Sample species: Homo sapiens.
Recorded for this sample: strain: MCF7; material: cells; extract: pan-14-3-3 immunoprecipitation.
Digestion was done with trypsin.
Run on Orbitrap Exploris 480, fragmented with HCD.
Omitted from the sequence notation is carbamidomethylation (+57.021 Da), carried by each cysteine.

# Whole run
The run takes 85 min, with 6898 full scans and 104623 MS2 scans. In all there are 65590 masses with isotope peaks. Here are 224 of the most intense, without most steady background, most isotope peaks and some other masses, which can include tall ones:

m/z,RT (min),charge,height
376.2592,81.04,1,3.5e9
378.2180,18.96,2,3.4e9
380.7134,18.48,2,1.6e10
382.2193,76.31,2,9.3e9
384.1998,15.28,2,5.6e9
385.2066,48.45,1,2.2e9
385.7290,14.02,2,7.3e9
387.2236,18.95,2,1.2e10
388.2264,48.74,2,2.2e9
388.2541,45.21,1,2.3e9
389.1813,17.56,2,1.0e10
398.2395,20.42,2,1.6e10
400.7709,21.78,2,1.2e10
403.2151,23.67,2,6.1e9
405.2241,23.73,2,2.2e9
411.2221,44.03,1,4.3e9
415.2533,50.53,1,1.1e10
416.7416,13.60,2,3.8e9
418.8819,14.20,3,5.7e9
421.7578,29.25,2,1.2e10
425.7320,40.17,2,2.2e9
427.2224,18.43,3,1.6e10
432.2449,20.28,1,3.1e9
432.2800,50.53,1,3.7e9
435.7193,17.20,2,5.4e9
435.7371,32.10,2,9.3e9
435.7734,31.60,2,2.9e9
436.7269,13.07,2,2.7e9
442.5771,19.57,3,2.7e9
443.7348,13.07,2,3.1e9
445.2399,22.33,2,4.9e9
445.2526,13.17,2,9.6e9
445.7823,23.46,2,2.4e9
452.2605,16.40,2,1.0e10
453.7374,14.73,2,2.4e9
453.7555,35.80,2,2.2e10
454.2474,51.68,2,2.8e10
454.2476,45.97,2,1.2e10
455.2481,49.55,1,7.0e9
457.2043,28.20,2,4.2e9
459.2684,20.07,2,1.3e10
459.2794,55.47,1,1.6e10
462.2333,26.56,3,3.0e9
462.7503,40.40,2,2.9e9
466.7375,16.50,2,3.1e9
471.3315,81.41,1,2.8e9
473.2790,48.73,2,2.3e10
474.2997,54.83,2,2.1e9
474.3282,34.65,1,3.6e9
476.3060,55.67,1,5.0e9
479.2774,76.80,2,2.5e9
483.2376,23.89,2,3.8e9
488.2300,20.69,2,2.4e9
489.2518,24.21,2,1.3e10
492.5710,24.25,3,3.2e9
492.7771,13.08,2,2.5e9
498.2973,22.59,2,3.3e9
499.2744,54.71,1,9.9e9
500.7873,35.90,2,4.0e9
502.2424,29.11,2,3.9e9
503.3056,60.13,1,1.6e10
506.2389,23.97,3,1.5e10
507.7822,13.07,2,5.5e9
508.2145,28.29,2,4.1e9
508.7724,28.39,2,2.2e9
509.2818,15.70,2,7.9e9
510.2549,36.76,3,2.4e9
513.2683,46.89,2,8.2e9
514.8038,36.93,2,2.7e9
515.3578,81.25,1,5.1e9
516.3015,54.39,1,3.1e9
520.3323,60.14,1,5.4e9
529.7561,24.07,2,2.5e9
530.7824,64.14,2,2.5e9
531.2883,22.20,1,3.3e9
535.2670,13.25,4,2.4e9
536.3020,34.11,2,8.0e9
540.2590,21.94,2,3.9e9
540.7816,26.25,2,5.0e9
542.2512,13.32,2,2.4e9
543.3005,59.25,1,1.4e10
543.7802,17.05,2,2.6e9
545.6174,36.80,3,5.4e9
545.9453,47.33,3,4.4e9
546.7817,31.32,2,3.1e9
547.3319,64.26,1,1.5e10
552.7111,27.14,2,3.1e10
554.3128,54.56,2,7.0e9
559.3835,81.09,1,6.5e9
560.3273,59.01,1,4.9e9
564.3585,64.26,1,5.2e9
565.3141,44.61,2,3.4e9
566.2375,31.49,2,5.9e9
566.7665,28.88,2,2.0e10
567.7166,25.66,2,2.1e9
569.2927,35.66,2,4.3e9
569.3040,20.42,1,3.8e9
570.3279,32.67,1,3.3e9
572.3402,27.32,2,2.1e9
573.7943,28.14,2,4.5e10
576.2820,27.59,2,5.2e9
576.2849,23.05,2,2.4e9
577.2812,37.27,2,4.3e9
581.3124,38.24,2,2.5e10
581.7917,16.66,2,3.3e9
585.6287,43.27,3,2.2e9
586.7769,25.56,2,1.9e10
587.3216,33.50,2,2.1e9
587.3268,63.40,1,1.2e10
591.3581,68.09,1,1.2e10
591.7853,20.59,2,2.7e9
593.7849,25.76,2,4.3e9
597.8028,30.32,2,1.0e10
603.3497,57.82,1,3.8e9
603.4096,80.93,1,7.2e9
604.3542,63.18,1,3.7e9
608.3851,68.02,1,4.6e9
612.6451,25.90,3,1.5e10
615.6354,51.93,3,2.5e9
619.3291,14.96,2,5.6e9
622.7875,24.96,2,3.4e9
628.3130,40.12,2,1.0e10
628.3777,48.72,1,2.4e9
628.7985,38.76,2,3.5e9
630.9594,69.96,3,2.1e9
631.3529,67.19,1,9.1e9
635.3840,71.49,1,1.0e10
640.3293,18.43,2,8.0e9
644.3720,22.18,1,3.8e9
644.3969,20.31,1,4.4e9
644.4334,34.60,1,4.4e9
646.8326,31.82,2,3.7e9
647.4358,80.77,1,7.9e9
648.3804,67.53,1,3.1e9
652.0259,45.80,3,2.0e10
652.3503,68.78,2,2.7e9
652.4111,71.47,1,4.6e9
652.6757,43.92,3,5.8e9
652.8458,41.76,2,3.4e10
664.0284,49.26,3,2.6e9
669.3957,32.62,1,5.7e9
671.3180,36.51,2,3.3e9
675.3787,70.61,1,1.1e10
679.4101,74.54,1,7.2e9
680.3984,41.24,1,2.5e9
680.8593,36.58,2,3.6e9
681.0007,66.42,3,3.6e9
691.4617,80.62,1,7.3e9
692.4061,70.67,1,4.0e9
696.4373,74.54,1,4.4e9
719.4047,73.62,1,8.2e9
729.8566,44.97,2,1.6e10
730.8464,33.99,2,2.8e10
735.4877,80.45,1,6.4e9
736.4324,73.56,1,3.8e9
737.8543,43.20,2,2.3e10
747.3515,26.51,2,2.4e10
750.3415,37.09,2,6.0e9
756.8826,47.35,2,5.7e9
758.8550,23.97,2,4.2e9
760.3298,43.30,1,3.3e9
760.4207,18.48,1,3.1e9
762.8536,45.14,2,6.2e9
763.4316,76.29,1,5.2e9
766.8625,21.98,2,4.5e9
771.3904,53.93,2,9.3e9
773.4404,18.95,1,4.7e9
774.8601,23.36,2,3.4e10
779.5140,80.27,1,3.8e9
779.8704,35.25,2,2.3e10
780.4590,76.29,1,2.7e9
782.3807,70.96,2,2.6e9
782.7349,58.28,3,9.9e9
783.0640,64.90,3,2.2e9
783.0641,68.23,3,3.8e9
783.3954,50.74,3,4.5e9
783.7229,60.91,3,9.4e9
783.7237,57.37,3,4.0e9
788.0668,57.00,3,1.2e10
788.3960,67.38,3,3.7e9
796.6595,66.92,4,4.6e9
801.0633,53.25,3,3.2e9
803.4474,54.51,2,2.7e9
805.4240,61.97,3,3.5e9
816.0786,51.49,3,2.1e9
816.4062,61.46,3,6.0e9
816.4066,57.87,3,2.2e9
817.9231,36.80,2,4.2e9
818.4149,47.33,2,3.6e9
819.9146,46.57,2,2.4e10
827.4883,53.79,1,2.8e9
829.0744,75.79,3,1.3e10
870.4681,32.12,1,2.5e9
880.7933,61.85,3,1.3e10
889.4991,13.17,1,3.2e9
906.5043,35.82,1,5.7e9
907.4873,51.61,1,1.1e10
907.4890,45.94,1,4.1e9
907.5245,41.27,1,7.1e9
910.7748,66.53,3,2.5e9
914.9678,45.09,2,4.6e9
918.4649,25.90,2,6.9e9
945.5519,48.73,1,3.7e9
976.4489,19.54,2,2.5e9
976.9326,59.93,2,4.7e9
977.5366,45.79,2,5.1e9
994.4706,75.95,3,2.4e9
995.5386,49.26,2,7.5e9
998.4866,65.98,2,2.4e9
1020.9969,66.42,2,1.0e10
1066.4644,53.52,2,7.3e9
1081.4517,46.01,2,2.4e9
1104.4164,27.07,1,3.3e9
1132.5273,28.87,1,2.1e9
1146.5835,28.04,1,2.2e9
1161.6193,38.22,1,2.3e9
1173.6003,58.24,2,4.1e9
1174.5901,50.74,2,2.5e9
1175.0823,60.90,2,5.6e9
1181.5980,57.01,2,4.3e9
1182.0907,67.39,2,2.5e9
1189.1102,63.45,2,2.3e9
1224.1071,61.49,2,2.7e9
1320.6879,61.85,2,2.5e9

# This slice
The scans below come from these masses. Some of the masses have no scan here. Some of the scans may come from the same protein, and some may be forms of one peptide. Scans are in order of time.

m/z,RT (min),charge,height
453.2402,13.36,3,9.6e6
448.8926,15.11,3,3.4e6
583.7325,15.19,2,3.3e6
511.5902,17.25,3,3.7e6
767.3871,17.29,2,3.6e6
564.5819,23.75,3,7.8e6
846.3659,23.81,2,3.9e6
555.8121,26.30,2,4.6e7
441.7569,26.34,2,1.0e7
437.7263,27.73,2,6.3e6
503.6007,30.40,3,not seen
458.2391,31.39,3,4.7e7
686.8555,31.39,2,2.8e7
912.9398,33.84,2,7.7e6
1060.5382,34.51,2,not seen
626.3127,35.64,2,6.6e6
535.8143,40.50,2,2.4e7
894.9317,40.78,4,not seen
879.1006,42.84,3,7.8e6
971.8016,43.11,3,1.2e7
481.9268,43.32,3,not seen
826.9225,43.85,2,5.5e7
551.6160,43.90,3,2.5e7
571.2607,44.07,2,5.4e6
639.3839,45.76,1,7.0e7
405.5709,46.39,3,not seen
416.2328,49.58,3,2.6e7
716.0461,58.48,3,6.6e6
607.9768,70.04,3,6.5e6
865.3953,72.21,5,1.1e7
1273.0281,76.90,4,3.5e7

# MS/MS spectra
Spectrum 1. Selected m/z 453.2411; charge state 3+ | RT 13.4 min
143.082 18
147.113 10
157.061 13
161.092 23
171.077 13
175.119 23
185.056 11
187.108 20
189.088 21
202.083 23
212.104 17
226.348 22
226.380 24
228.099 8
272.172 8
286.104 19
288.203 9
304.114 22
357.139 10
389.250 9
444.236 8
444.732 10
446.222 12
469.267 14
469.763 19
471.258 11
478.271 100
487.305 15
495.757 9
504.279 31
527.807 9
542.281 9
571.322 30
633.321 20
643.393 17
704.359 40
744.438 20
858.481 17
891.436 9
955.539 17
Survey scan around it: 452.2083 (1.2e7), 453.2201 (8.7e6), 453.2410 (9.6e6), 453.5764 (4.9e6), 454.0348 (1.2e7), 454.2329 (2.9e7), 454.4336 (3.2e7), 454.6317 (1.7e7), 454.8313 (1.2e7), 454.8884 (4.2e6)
Putative peptide: STDVPNTGVSKPR
Match probability: 99%
Other possibilities: nothing close
From: Plakophilin-4 (PKP4, Q99569)
Peak identities: 175.12: y(1); 272.17: y(2); 487.31: y(4); 643.39: y(6); 744.44: y(7); 858.48: y(8); 955.54: y(9); 478.27: y(9)^2; 527.81: y(10)^2; 189.09: b(2); 304.11: b(3); 469.27: y(9)-H2O^2; 469.76: y(9)-NH3^2; 171.08: b(2)-H2O; 286.10: b(3)-H2O; 161.09: a(2); 187.11: VS internal; 212.10: PN internal
Probable second peptide in the scan: SNAEDTLR [z=2] - 202.08: b(2); 288.20: y(2); 389.25: y(3); 504.28: y(4); 633.32: y(5); 704.36: y(6)

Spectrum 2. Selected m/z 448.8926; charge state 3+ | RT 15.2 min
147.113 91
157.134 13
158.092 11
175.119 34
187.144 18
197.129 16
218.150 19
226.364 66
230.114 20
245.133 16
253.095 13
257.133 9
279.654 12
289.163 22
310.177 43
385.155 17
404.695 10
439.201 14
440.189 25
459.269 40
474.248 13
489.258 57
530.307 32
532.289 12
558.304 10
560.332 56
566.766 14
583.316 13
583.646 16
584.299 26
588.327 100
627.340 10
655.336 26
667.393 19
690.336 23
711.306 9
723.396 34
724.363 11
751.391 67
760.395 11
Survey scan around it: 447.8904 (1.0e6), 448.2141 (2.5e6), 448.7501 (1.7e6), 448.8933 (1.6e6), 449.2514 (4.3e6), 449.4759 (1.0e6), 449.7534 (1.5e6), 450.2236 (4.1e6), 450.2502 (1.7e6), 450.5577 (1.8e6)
Putative peptide: RPVCAACAGLGGR
Match probability: 99%
Other possibilities: nothing close
From: B box and SPRY domain-containing protein (BSPRY, Q5W0U4)
Peak identities: 175.12: y(1); 289.16: y(3); 459.27: y(5); 530.31: y(6); 690.34: y(7); 257.13: b(4)^2; 584.30: b(5); 655.34: b(6); 158.09: y(1)-NH3; 627.34: a(6)

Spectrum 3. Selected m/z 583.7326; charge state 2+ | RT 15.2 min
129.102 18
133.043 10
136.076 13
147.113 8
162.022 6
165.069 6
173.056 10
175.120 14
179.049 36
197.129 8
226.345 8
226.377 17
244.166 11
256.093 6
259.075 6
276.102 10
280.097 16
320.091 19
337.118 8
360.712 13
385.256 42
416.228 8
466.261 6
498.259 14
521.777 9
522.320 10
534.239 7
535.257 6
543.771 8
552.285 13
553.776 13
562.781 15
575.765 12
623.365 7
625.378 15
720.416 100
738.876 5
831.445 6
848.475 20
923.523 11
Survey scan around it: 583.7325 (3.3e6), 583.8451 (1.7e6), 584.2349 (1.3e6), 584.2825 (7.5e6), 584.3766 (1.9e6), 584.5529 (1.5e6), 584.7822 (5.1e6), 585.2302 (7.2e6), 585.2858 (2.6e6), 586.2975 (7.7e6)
Putative peptide: QIDQQNCTC
Match probability: 90%
Other possibilities: nothing close
From: Kelch-like ECH-associated protein 1 (KEAP1, Q14145)
Peak identities: 179.05: y(1); 280.10: y(2); 133.04: C(cam) immonium

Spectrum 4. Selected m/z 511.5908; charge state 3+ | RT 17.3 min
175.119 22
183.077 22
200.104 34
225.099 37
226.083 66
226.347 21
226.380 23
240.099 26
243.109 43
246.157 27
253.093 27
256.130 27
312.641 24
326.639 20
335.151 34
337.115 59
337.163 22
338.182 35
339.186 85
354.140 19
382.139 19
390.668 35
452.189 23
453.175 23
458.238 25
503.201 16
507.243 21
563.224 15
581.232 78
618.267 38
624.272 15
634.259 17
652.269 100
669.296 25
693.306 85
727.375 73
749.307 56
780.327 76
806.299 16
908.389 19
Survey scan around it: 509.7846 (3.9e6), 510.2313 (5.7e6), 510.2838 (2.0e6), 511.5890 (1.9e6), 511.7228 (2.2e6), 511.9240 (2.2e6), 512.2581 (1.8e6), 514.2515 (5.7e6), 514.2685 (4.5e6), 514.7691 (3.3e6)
Putative peptide: LREAAEGLGEDSTGK
Match probability: 60%
Other possibilities: something else, probability 40%
From: CRACD-like protein (CRACDL, Q6NV74), if the peptide is right
Peak identities: 507.24: y(5); 693.31: y(7); 727.38: b(7); 618.27: y(6)-H2O

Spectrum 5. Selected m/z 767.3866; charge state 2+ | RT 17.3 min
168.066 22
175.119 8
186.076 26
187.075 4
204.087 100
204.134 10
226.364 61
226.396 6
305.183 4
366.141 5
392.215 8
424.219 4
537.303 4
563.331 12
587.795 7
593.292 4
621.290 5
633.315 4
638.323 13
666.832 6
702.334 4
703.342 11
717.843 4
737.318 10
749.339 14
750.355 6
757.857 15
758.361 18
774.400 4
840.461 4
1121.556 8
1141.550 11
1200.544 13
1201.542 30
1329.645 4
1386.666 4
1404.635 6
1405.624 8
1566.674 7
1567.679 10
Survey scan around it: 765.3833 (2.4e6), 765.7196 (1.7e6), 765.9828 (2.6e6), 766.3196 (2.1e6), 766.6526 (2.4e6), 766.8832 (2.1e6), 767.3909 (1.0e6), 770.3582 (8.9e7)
Putative peptide: LREAAEGLGEDSTGK as its M+1 isotope
Match probability: 80%
Other possibilities: something else, probability 20%
From: CRACD-like protein (CRACDL, Q6NV74), if the peptide is right
Peak identities: 204.13: y(2); 305.18: y(3); 392.22: y(4); 840.46: b(8); 1141.55: b(11); 1329.65: b(13); 1386.67: b(14); 758.36: parent-NH3^2

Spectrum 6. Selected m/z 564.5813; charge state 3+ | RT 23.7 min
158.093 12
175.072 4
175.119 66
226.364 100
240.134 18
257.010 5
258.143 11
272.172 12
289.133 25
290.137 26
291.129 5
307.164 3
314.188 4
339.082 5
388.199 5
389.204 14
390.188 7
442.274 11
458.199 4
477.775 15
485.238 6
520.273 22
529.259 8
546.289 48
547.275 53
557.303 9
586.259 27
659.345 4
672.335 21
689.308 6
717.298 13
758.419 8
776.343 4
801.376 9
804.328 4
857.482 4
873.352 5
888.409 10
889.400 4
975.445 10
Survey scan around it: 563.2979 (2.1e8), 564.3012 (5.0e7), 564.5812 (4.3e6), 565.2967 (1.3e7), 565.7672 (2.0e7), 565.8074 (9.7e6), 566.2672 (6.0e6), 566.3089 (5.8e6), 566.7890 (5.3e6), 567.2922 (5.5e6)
Putative peptide: RGEDAGMSSEDDGLPR
Match probability: 99%
Other possibilities: nothing close
From: CRACD-like protein (CRACDL, Q6NV74)
Peak identities: 175.12: y(1); 272.17: y(2); 442.27: y(4); 557.30: y(5); 672.34: y(6); 801.38: y(7); 888.41: y(8); 975.45: y(9); 458.20: b(4); 586.26: b(6); 717.30: b(7); 804.33: b(8); 158.09: y(1)-NH3; 873.35: b(9)-H2O; 689.31: a(7)

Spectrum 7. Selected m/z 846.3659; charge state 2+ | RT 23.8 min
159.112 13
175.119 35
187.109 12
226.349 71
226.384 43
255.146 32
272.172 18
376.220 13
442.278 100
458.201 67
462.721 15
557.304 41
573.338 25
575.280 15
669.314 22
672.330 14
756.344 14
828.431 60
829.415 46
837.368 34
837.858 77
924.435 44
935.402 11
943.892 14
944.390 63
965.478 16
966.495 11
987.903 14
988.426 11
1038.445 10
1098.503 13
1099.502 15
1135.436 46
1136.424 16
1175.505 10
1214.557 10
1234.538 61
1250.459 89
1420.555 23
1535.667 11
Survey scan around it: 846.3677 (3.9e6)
The same neutral mass as scan 6, at another charge and at about the same time. Shared peaks include scan 6's b(4), y(1), y(2), y(4), y(5) and y(6).
Putative peptide: RGEDAGMSSEDDGLPR
Match probability: 90%
Other possibilities: nothing close
From: CRACD-like protein (CRACDL, Q6NV74)
Peak identities: 175.12: y(1); 272.17: y(2); 442.28: y(4); 557.30: y(5); 672.33: y(6); 1234.54: y(12); 458.20: b(4); 1135.44: b(11); 1250.46: b(12); 1420.56: b(14); 255.15: y(2)-NH3; 837.37: parent-H2O^2; 837.86: parent-NH3^2

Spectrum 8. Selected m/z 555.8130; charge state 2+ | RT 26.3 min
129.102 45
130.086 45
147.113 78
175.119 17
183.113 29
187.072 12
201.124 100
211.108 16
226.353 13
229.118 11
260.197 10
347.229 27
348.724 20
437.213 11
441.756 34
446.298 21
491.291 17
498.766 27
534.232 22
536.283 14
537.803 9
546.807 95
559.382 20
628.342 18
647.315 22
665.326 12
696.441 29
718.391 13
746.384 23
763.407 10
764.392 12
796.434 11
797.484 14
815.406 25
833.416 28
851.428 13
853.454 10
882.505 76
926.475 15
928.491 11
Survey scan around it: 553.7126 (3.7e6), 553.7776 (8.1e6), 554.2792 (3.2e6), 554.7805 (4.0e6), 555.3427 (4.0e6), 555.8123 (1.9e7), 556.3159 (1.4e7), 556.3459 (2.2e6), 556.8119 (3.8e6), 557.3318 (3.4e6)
Putative peptide: EVGEHLVSIK
Match probability: 99%
Other possibilities: nothing close
From: Filamin-B (FLNB, O75369)
Peak identities: 147.11: y(1); 260.20: y(2); 347.23: y(3); 446.30: y(4); 559.38: y(5); 696.44: y(6); 348.72: y(6)^2; 882.51: y(8); 441.76: y(8)^2; 491.29: y(9)^2; 229.12: b(2); 665.33: b(6); 764.39: b(7); 851.43: b(8); 129.10: y(1)-H2O; 130.09: y(1)-NH3; 211.11: b(2)-H2O; 534.23: b(5)-H2O; 647.32: b(6)-H2O; 746.38: b(7)-H2O; 833.42: b(8)-H2O; 201.12: a(2); 546.81: parent-H2O^2; 187.07: GE internal; 437.21: GEHL internal

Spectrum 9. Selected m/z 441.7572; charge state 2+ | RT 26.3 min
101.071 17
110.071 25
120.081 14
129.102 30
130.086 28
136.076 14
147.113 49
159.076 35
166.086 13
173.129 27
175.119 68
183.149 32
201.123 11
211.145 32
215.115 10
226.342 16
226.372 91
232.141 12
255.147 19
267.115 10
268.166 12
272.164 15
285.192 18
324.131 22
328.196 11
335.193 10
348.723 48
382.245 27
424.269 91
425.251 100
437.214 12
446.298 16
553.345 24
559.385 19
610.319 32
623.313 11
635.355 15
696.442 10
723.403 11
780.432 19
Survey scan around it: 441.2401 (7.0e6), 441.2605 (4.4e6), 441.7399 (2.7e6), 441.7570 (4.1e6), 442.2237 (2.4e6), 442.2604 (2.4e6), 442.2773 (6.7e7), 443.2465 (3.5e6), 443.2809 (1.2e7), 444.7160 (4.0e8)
Compared with scan 8, the neutral mass is about 228.11 Da lighter. The peaks in common include scan 8's y(1), y(4), y(5), y(6) and y(6)^2. Moved by the same mass: that scan's b(6) to 437.21 (b(4) here), b(8) to 623.31 (b(6) here).
Putative peptide: GEHLVSIK
Match probability: 99%
Other possibilities: nothing close
From: Filamin-B (FLNB, O75369)
Peak identities: 147.11: y(1); 446.30: y(4); 559.39: y(5); 696.44: y(6); 348.72: y(6)^2; 324.13: b(3); 437.21: b(4); 623.31: b(6); 129.10: y(1)-H2O; 130.09: y(1)-NH3; 159.08: a(2); 110.07: H immonium

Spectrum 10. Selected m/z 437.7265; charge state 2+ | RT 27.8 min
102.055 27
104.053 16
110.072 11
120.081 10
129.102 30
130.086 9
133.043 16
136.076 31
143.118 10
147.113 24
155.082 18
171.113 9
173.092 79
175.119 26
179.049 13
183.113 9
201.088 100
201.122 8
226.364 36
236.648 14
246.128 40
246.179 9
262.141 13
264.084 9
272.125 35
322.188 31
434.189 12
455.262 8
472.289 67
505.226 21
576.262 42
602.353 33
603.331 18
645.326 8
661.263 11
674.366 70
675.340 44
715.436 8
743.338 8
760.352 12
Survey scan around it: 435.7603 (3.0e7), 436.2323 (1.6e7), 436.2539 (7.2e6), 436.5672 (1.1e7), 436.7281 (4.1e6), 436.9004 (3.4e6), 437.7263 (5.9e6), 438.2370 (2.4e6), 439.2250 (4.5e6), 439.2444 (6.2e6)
Putative peptide: AEAMPSLR
Match probability: 99%
Other possibilities: nothing close
From: Macrophage immunometabolism regulator (MACIR, Q96GV9)
Peak identities: 175.12: y(1); 472.29: y(4); 236.65: y(4)^2; 603.33: y(5); 674.37: y(6); 201.09: b(2); 272.13: b(3); 455.26: y(4)-NH3; 173.09: a(2); 183.11: SL-H2O internal; 201.12: SL internal; 102.06: E immonium; 104.05: M immonium

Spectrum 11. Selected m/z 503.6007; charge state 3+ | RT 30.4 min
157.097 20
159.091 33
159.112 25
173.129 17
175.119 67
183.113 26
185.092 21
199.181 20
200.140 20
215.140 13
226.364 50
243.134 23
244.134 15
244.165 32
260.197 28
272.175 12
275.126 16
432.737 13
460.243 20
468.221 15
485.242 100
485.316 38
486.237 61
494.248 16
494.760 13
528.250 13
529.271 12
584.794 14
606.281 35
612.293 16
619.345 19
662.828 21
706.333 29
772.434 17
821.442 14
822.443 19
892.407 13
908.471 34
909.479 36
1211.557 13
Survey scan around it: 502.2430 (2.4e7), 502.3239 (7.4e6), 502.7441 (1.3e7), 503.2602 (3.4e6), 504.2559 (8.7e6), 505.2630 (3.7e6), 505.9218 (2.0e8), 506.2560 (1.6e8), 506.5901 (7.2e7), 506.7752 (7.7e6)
Putative peptide: QVLLENSLHCAPK
Match probability: 90%
Other possibilities: nothing close
From: Pleckstrin homology domain-containing family G member 2 (PLEKHG2, Q9H7P9)
Peak identities: 244.17: y(2); 612.29: y(5); 528.25: y(9)^2; 584.79: y(10)^2; 200.14: a(2)

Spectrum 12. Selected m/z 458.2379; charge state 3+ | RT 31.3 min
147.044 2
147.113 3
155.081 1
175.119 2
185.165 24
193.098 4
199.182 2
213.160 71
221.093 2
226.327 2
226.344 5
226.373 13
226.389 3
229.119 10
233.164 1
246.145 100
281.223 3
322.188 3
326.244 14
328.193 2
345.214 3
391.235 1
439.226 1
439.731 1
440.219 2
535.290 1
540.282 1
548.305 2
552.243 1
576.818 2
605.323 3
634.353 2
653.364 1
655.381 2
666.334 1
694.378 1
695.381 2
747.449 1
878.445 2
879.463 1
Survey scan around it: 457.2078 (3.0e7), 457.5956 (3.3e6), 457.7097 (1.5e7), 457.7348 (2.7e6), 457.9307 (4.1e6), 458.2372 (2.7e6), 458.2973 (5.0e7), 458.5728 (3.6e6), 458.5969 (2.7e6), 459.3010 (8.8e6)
Putative peptide: YGGPNHIVGSPFK
Match probability: 90%
Other possibilities: nothing close
From: Filamin-B (FLNB, O75369)
Peak identities: 147.11: y(1); 391.24: y(3); 535.29: y(5); 634.35: y(6); 747.45: y(7); 548.31: y(10)^2; 576.82: y(11)^2; 605.32: y(12)^2; 221.09: b(2); 439.23: b(9)-H2O^2; 193.10: a(2); 439.73: b(9)-H2O^2 isotope

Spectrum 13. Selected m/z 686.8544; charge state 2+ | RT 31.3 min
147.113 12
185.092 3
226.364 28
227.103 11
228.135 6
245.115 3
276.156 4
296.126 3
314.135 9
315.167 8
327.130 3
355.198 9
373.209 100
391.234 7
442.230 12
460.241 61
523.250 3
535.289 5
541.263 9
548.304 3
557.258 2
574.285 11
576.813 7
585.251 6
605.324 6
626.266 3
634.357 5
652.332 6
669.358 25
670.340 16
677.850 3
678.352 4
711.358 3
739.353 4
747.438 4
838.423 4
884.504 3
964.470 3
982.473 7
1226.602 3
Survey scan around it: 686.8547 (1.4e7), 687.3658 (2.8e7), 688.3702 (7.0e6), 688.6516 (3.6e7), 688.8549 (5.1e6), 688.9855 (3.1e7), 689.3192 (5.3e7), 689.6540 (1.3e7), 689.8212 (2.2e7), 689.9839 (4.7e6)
The same neutral mass as scan 12, in a different charge state and at about the same time. Shared peaks include scan 12's y(1), y(3), y(5), y(6), y(7), y(10)^2, y(11)^2 and y(12)^2.
Putative peptide: YGGPNHIVGSPFK
Match probability: 99%
Other possibilities: nothing close
From: Filamin-B (FLNB, O75369)
Peak identities: 147.11: y(1); 391.23: y(3); 535.29: y(5); 634.36: y(6); 747.44: y(7); 884.50: y(8); 548.30: y(10)^2; 576.81: y(11)^2; 605.32: y(12)^2; 626.27: b(6); 739.35: b(7); 838.42: b(8); 982.47: b(10); 1226.60: b(12); 964.47: b(10)-H2O; 711.36: a(7); 677.85: parent-H2O^2; 678.35: parent-H2O^2 isotope

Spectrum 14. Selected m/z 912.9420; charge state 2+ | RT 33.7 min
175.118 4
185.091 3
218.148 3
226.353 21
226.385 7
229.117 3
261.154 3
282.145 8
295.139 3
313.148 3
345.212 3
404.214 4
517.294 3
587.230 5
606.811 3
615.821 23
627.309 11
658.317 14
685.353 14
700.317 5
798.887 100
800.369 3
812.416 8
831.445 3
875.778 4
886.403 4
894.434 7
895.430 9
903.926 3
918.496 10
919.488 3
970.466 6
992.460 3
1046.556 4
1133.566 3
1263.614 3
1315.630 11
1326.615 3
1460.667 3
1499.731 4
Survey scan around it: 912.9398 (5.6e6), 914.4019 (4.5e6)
Putative peptide: VEPPSPPEGPPNPGPDGGK
Match probability: 90%
Other possibilities: nothing close
From: CRACD-like protein (CRACDL, Q6NV74)
Peak identities: 261.15: y(3); 627.31: y(7); 1315.63: y(14); 658.32: y(14)^2; 1499.73: y(16); 798.89: y(17)^2; 229.12: b(2); 903.93: parent-H2O^2; 185.09: PS internal; 282.15: PPS internal

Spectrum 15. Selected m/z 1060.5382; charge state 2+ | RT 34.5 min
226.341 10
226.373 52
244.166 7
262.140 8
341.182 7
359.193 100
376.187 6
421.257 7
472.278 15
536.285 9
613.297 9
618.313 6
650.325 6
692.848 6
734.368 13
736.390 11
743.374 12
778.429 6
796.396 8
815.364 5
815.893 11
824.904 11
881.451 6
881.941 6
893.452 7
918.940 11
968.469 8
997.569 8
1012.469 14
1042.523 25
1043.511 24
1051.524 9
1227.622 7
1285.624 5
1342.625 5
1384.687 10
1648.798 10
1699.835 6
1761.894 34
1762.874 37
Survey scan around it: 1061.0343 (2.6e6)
Putative peptide: AIVHDNKDGTYAVTYIPDK
Match probability: 99%
Other possibilities: nothing close
From: Filamin-B (FLNB, O75369)
Peak identities: 262.14: y(2); 359.19: y(3); 472.28: y(4); 736.39: y(6); 1227.62: y(11); 1699.84: y(15); 918.94: y(16)^2; 968.47: y(17)^2; 421.26: b(4); 536.29: b(5); 650.33: b(6); 778.43: b(7); 893.45: b(8); 1051.52: b(10); 1285.62: b(12); 1384.69: b(13); 692.85: b(13)^2; 743.37: b(14)^2; 1648.80: b(15); 824.90: b(15)^2; 1761.89: b(16); 881.45: b(16)^2; 341.18: y(3)-H2O; 618.31: y(5)-NH3; 734.37: b(14)-H2O^2; 815.89: b(15)-H2O^2

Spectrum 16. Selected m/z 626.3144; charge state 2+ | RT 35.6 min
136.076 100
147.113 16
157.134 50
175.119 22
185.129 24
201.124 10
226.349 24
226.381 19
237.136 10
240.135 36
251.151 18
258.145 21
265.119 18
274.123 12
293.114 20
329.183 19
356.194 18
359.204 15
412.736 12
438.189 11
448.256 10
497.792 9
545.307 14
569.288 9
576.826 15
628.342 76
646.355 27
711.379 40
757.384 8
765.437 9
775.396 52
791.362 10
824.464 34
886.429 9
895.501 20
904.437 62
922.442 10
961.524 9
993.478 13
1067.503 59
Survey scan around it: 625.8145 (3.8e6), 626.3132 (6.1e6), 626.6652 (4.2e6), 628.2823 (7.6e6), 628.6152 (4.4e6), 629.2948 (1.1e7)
Putative peptide: ALYEETEQLR
Match probability: 99%
Other possibilities: nothing close
From: EF-hand calcium-binding domain-containing protein 4A (CRACR2B, Q8N4Y2)
Peak identities: 175.12: y(1); 545.31: y(4); 646.36: y(5); 775.40: y(6); 904.44: y(7); 1067.50: y(8); 185.13: b(2); 628.34: y(5)-H2O; 757.38: y(6)-H2O; 886.43: y(7)-H2O; 157.13: a(2); 265.12: YE-CO internal; 293.11: YE internal; 136.08: Y immonium

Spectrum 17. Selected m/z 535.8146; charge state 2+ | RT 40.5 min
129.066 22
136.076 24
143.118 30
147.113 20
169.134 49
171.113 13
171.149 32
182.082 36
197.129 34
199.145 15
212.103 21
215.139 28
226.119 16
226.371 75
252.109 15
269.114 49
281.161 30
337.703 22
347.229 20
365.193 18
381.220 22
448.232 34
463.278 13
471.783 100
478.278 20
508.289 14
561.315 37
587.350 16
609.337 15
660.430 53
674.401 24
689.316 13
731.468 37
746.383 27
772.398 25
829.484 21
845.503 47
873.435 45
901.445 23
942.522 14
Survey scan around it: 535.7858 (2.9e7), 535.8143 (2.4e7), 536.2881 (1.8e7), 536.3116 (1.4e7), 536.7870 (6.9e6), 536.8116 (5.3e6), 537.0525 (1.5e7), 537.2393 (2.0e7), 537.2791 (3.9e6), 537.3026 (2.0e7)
Putative peptide: AGPNASIISLK
Match probability: 99%
Other possibilities: nothing close
From: RNA cytidine acetyltransferase (NAT10, Q9H0A0)
Peak identities: 147.11: y(1); 347.23: y(3); 660.43: y(6); 731.47: y(7); 845.50: y(8); 471.78: y(9)^2; 129.07: b(2); 226.12: b(3)

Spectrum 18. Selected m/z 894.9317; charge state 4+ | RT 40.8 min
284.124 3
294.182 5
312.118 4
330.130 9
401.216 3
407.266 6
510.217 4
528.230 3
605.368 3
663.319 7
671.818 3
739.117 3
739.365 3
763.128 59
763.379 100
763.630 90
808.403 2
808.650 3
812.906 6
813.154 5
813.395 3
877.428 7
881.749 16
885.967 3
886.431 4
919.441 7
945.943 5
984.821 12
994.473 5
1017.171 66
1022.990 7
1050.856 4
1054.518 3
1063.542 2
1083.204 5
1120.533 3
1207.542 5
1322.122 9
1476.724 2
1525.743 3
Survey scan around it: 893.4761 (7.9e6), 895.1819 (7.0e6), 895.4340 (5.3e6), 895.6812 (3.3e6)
Putative peptide: EAEPTPPVLPDEEKGPPGPAPEPEREAETEPER
Match probability: 90%
Other possibilities: nothing close
From: CRACD-like protein (CRACDL, Q6NV74)
Peak identities: 401.22: y(3); 671.82: y(11)^2; 945.94: y(17)^2; 994.47: y(18)^2; 663.32: y(18)^3; 1022.99: y(19)^2; 1322.12: y(24)^2; 881.75: y(24)^3; 919.44: y(25)^3; 1476.72: y(27)^2; 984.82: y(27)^3; 1017.17: y(28)^3; 1050.86: y(29)^3; 1083.20: y(30)^3; 330.13: b(3); 528.23: b(5); 312.12: b(3)-H2O; 510.22: b(5)-H2O; 294.18: PPV internal; 407.27: PPVL internal; 605.37: PTPPVL internal

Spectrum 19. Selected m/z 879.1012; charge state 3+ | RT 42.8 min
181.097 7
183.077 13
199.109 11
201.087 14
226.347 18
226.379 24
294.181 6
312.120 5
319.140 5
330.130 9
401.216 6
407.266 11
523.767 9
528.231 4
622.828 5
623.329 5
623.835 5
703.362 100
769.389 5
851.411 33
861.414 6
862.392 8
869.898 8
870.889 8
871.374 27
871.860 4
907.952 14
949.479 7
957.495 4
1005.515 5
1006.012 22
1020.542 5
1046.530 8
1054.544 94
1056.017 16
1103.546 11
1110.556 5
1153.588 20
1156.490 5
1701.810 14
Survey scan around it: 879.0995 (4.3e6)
Relative to scan 18, this peptide measures about 941.42 Da lighter. The peaks in common include that scan's b(3), b(5) and y(3). Shifted by that mass, divided by the ion's charge: that scan's y(18)^2 to 523.77 (y(10)^2 here), y(24)^2 to 851.41 (y(16)^2 here), y(27)^2 to 1006.01 (y(19)^2 here).
Putative peptide: EAEPTPPVLPDEEKGPPGPAPEPER
Match probability: 90%
Other possibilities: nothing close
From: CRACD-like protein (CRACDL, Q6NV74)
Peak identities: 401.22: y(3); 949.48: y(9); 1046.53: y(10); 523.77: y(10)^2; 1103.55: y(11); 1701.81: y(16); 851.41: y(16)^2; 907.95: y(17)^2; 957.50: y(18)^2; 1006.01: y(19)^2; 1054.54: y(20)^2; 1153.59: y(22)^2; 201.09: b(2); 330.13: b(3); 528.23: b(5); 183.08: b(2)-H2O; 312.12: b(3)-H2O; 181.10: PT-H2O internal; 199.11: PT internal; 294.18: PPV internal; 407.27: PPVL internal

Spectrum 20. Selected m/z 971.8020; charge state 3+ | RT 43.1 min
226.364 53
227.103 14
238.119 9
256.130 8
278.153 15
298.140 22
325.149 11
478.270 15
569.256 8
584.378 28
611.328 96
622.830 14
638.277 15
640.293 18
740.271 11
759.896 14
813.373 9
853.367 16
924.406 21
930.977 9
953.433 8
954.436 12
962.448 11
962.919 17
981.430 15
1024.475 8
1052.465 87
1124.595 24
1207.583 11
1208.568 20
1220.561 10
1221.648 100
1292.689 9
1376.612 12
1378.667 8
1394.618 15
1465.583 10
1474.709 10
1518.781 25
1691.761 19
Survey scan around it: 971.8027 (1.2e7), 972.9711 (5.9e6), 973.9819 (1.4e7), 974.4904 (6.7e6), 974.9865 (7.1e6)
Putative peptide: not identified
Part of the spectrum fits: SHVEDGDIAGAPASSPEAPPAEQDPVQLK [z=3] - 584.38: y(5); 853.37: b(8); 924.41: b(9); 981.43: b(10); 1052.47: b(11); 1124.60: y(10); 1220.56: b(13); 1221.65: y(11); 1292.69: y(12); 1394.62: b(15); 1518.78: y(14); 1691.76: b(18)

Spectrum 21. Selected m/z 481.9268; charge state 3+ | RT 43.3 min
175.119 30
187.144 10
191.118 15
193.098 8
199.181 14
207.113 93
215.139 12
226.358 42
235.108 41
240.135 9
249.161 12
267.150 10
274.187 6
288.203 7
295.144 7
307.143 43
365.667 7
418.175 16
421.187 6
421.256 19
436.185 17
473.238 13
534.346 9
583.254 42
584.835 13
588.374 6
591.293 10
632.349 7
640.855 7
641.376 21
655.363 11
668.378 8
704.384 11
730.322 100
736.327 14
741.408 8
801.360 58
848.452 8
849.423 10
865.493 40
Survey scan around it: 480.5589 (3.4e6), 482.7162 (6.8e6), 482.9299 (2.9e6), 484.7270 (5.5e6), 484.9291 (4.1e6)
Putative peptide: YGTEKPLGFYIR
Match probability: 90%
Other possibilities: nothing close
From: Partitioning defective 6 homolog beta (PARD6B, Q9BYG5)
Peak identities: 175.12: y(1); 288.20: y(2); 655.36: y(5); 865.49: y(7); 640.86: y(11)^2; 193.10: a(2)
Probable second peptide in the scan: YAFFECK [z=2] - 235.11: b(2); 307.14: y(2); 436.19: y(3); 583.25: y(4); 730.32: y(5); 801.36: y(6)

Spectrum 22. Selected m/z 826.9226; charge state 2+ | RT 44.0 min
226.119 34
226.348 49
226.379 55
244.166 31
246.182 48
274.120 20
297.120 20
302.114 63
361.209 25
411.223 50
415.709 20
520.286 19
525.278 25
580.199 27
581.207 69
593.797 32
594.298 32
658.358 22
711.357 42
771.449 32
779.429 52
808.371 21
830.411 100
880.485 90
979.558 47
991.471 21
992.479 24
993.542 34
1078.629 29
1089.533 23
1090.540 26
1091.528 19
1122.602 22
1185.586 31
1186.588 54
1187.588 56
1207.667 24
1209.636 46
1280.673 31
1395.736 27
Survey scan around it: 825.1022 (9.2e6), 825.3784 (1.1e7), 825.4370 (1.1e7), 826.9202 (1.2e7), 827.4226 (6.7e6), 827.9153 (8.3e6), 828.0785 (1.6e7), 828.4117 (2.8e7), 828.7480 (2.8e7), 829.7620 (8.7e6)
Putative peptide: EQGMEVVSIEGIHPK
Match probability: 90%
Other possibilities: nothing close
From: Kelch-like ECH-associated protein 1 (KEAP1, Q14145)
Peak identities: 244.17: y(2); 880.49: y(8); 979.56: y(9); 1078.63: y(10); 1207.67: y(11); 1395.74: y(13); 297.12: b(3)-H2O

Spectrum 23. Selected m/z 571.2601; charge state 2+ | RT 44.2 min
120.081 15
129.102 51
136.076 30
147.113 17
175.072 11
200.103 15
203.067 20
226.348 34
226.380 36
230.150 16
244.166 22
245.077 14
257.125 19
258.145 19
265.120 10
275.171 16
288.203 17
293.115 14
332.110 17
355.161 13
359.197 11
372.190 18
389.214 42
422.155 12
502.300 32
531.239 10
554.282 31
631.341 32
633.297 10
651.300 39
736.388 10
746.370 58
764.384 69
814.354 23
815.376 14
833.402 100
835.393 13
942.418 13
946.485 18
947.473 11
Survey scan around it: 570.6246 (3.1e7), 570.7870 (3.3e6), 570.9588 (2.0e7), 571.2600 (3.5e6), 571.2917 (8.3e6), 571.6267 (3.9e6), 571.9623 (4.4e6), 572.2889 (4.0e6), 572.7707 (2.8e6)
Putative peptide: AQGAPDAPFHM
Match probability: 90%
Other possibilities: nothing close
From: Pleckstrin homology domain-containing family G member 2 (PLEKHG2, Q9H7P9)
Peak identities: 531.24: y(4); 814.35: y(7); 942.42: y(9); 200.10: b(2); 257.13: b(3); 120.08: F immonium
Probable second peptide in the scan: TKEYELLSDELNQK [z=3] - 147.11: y(1); 230.15: b(2); 275.17: y(2); 389.21: y(3); 502.30: y(4); 631.34: y(5); 651.30: b(5); 746.37: y(6); 764.38: b(6); 833.40: y(7); 946.49: y(8)

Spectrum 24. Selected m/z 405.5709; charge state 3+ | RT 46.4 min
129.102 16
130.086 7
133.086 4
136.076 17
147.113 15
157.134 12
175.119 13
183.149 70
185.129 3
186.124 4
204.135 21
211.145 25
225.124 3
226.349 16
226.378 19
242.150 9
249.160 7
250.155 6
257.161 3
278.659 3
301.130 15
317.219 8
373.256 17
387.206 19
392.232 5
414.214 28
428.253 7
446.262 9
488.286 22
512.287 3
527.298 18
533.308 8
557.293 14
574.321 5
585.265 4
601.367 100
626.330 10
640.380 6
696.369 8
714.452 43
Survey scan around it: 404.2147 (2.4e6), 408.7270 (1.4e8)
Putative peptide: YHLLLQELGK as its M+1 isotope
Match probability: 99%
Other possibilities: nothing close
From: Pleckstrin homology domain-containing family G member 2 (PLEKHG2, Q9H7P9)
Peak identities: 147.11: y(1); 204.14: y(2); 317.22: y(3); 446.26: y(4); 574.32: y(5); 301.13: b(2); 414.21: b(3); 527.30: b(4); 640.38: b(5); 129.10: y(1)-H2O; 130.09: y(1)-NH3; 186.12: y(2)-H2O; 428.25: y(4)-H2O; 557.29: y(5)-NH3; 278.66: y(5)-H2O^2; 392.23: y(7)-NH3^2; 136.08: Y immonium

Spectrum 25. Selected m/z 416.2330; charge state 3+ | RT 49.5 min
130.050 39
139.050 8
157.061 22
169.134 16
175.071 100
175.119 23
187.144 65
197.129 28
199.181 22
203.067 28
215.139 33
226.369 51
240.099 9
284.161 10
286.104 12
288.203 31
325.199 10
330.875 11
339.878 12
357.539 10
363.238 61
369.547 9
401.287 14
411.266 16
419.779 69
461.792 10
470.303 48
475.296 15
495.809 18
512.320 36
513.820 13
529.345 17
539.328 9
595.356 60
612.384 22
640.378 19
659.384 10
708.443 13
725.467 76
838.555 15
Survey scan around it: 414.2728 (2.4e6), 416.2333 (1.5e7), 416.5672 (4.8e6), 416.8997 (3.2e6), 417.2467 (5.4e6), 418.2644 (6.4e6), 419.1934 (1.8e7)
Putative peptide: not identified

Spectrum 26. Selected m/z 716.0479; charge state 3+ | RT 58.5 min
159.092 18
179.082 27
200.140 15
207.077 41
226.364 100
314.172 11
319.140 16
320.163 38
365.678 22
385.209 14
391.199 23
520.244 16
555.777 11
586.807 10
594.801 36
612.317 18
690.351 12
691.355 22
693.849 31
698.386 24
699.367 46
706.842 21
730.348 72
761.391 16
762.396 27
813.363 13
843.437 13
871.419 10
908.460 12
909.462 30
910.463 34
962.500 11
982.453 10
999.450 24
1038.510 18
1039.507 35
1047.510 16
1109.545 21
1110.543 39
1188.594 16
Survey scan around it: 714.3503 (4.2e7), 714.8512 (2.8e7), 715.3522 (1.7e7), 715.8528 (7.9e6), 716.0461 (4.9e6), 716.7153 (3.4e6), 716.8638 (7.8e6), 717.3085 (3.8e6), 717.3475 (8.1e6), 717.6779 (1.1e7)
Putative peptide: QDLPGIHVSAATLLPEQGGSR
Match probability: 60%
Other possibilities: something else, probability 40%
From: Pleckstrin homology domain-containing family G member 2 (PLEKHG2, Q9H7P9), if the peptide is right
Peak identities: 730.35: y(7); 365.68: y(7)^2; 843.44: y(8); 761.39: b(7); 586.81: b(12)-H2O^2

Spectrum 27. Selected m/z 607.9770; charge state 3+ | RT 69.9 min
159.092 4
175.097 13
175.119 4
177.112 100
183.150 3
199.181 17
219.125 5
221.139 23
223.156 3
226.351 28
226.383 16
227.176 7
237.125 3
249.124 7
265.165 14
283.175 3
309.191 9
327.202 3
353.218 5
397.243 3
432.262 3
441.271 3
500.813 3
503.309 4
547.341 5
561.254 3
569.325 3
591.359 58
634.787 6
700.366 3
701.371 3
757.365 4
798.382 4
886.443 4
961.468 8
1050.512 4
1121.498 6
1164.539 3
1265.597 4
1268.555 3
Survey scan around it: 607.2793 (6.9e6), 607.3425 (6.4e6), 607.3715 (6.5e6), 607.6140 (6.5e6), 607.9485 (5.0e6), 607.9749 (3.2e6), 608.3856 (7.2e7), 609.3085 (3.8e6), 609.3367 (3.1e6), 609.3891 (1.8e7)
Putative peptide: LILDVFCGSQMHFVR
Match probability: 90%
Other possibilities: nothing close
From: Glucose-6-phosphate 1-dehydrogenase (G6PD, P11413)
Peak identities: 175.12: y(1); 961.47: y(8); 1121.50: y(9); 561.25: y(9)^2; 1268.56: y(10); 634.79: y(10)^2; 798.38: y(13)^2; 227.18: b(2); 886.44: y(7)-H2O; 199.18: a(2)

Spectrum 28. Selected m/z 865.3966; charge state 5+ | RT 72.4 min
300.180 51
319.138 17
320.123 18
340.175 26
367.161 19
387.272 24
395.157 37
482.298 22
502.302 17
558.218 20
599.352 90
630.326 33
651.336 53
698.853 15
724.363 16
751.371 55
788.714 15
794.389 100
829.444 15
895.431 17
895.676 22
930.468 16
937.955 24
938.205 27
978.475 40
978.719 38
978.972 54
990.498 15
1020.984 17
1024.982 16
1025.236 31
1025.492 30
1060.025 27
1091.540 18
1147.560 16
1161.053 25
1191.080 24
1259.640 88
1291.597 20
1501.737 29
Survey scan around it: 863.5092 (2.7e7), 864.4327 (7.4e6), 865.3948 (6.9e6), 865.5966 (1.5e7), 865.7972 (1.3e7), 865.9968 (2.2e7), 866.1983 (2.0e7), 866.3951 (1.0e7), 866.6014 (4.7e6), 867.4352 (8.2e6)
Putative peptide: EPGEYAVHIMCDDEDIKDSPYMAFIHPATGGYNPDLVR
Match probability: 60%
Other possibilities: something else, probability 40%
From: Filamin-B (FLNB, O75369), if the peptide is right
Peak identities: 387.27: y(3); 502.30: y(4); 599.35: y(5); 300.18: y(5)^2; 990.50: y(9); 1091.54: y(10); 1259.64: y(12); 630.33: y(12)^2; 698.85: y(13)^2; 1060.03: y(19)^2; 1161.05: y(21)^2; 395.16: b(4)-H2O; 558.22: b(5)-H2O; 978.48: b(9)-H2O

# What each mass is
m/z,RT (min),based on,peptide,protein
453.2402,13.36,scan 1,STDVPNTGVSKPR,PKP4
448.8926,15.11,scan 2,RPVCAACAGLGGR,BSPRY
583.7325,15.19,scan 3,QIDQQNCTC,KEAP1
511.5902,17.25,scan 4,LREAAEGLGEDSTGK (uncertain),"CRACDL, if the peptide is right"
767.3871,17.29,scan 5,LREAAEGLGEDSTGK as its M+1 isotope (uncertain),"CRACDL, if the peptide is right"
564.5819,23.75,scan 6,RGEDAGMSSEDDGLPR,CRACDL
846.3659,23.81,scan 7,RGEDAGMSSEDDGLPR,CRACDL
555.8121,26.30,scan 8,EVGEHLVSIK,FLNB
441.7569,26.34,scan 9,GEHLVSIK,FLNB
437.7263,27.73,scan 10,AEAMPSLR,MACIR
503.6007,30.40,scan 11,QVLLENSLHCAPK,PLEKHG2
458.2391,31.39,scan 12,YGGPNHIVGSPFK,FLNB
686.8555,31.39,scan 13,YGGPNHIVGSPFK,FLNB
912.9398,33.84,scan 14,VEPPSPPEGPPNPGPDGGK,CRACDL
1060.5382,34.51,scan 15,AIVHDNKDGTYAVTYIPDK,FLNB
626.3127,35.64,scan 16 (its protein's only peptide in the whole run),ALYEETEQLR,CRACR2B (rests on one peptide)
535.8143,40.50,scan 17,AGPNASIISLK,NAT10
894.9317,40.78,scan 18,EAEPTPPVLPDEEKGPPGPAPEPEREAETEPER,CRACDL
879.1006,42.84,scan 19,EAEPTPPVLPDEEKGPPGPAPEPER,CRACDL
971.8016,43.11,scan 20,no label,-
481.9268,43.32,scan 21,YGTEKPLGFYIR,PARD6B
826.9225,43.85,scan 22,EQGMEVVSIEGIHPK,KEAP1
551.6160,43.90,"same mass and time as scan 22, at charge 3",EQGMEVVSIEGIHPK,KEAP1
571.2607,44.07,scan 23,AQGAPDAPFHM,PLEKHG2
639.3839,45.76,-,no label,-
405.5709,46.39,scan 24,YHLLLQELGK as its M+1 isotope,PLEKHG2
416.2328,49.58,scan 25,no label,-
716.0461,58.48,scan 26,QDLPGIHVSAATLLPEQGGSR (uncertain),"PLEKHG2, if the peptide is right"
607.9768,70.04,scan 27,LILDVFCGSQMHFVR,G6PD
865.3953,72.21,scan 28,EPGEYAVHIMCDDEDIKDSPYMAFIHPATGGYNPDLVR (uncertain),"FLNB, if the peptide is right"
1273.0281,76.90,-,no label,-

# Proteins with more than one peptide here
- Scans 3 and 22: 2 peptides of Kelch-like ECH-associated protein 1 (KEAP1, Q14145). These scans cover residues 117-131 and 616-624 of its 624 residues.
- Scans 6, 7, 14, 18 and 19: 4 peptides of CRACD-like protein (CRACDL, Q6NV74). These scans cover residues 147-162, 352-370 and 438-470 of its 962 residues. Scans 4 and 5 may belong here too.
- Scans 8, 9, 12, 13 and 15: 4 peptides of Filamin-B (FLNB, O75369). These scans cover residues 1566-1584, 1970-1979 and 2456-2468 of its 2602 residues. Scan 28 may belong here too.
- Scans 11, 23 and 24: 3 peptides of Pleckstrin homology domain-containing family G member 2 (PLEKHG2, Q9H7P9). These scans cover residues 243-252, 424-436 and 1376-1386 of its 1386 residues. Scan 26 may belong here too.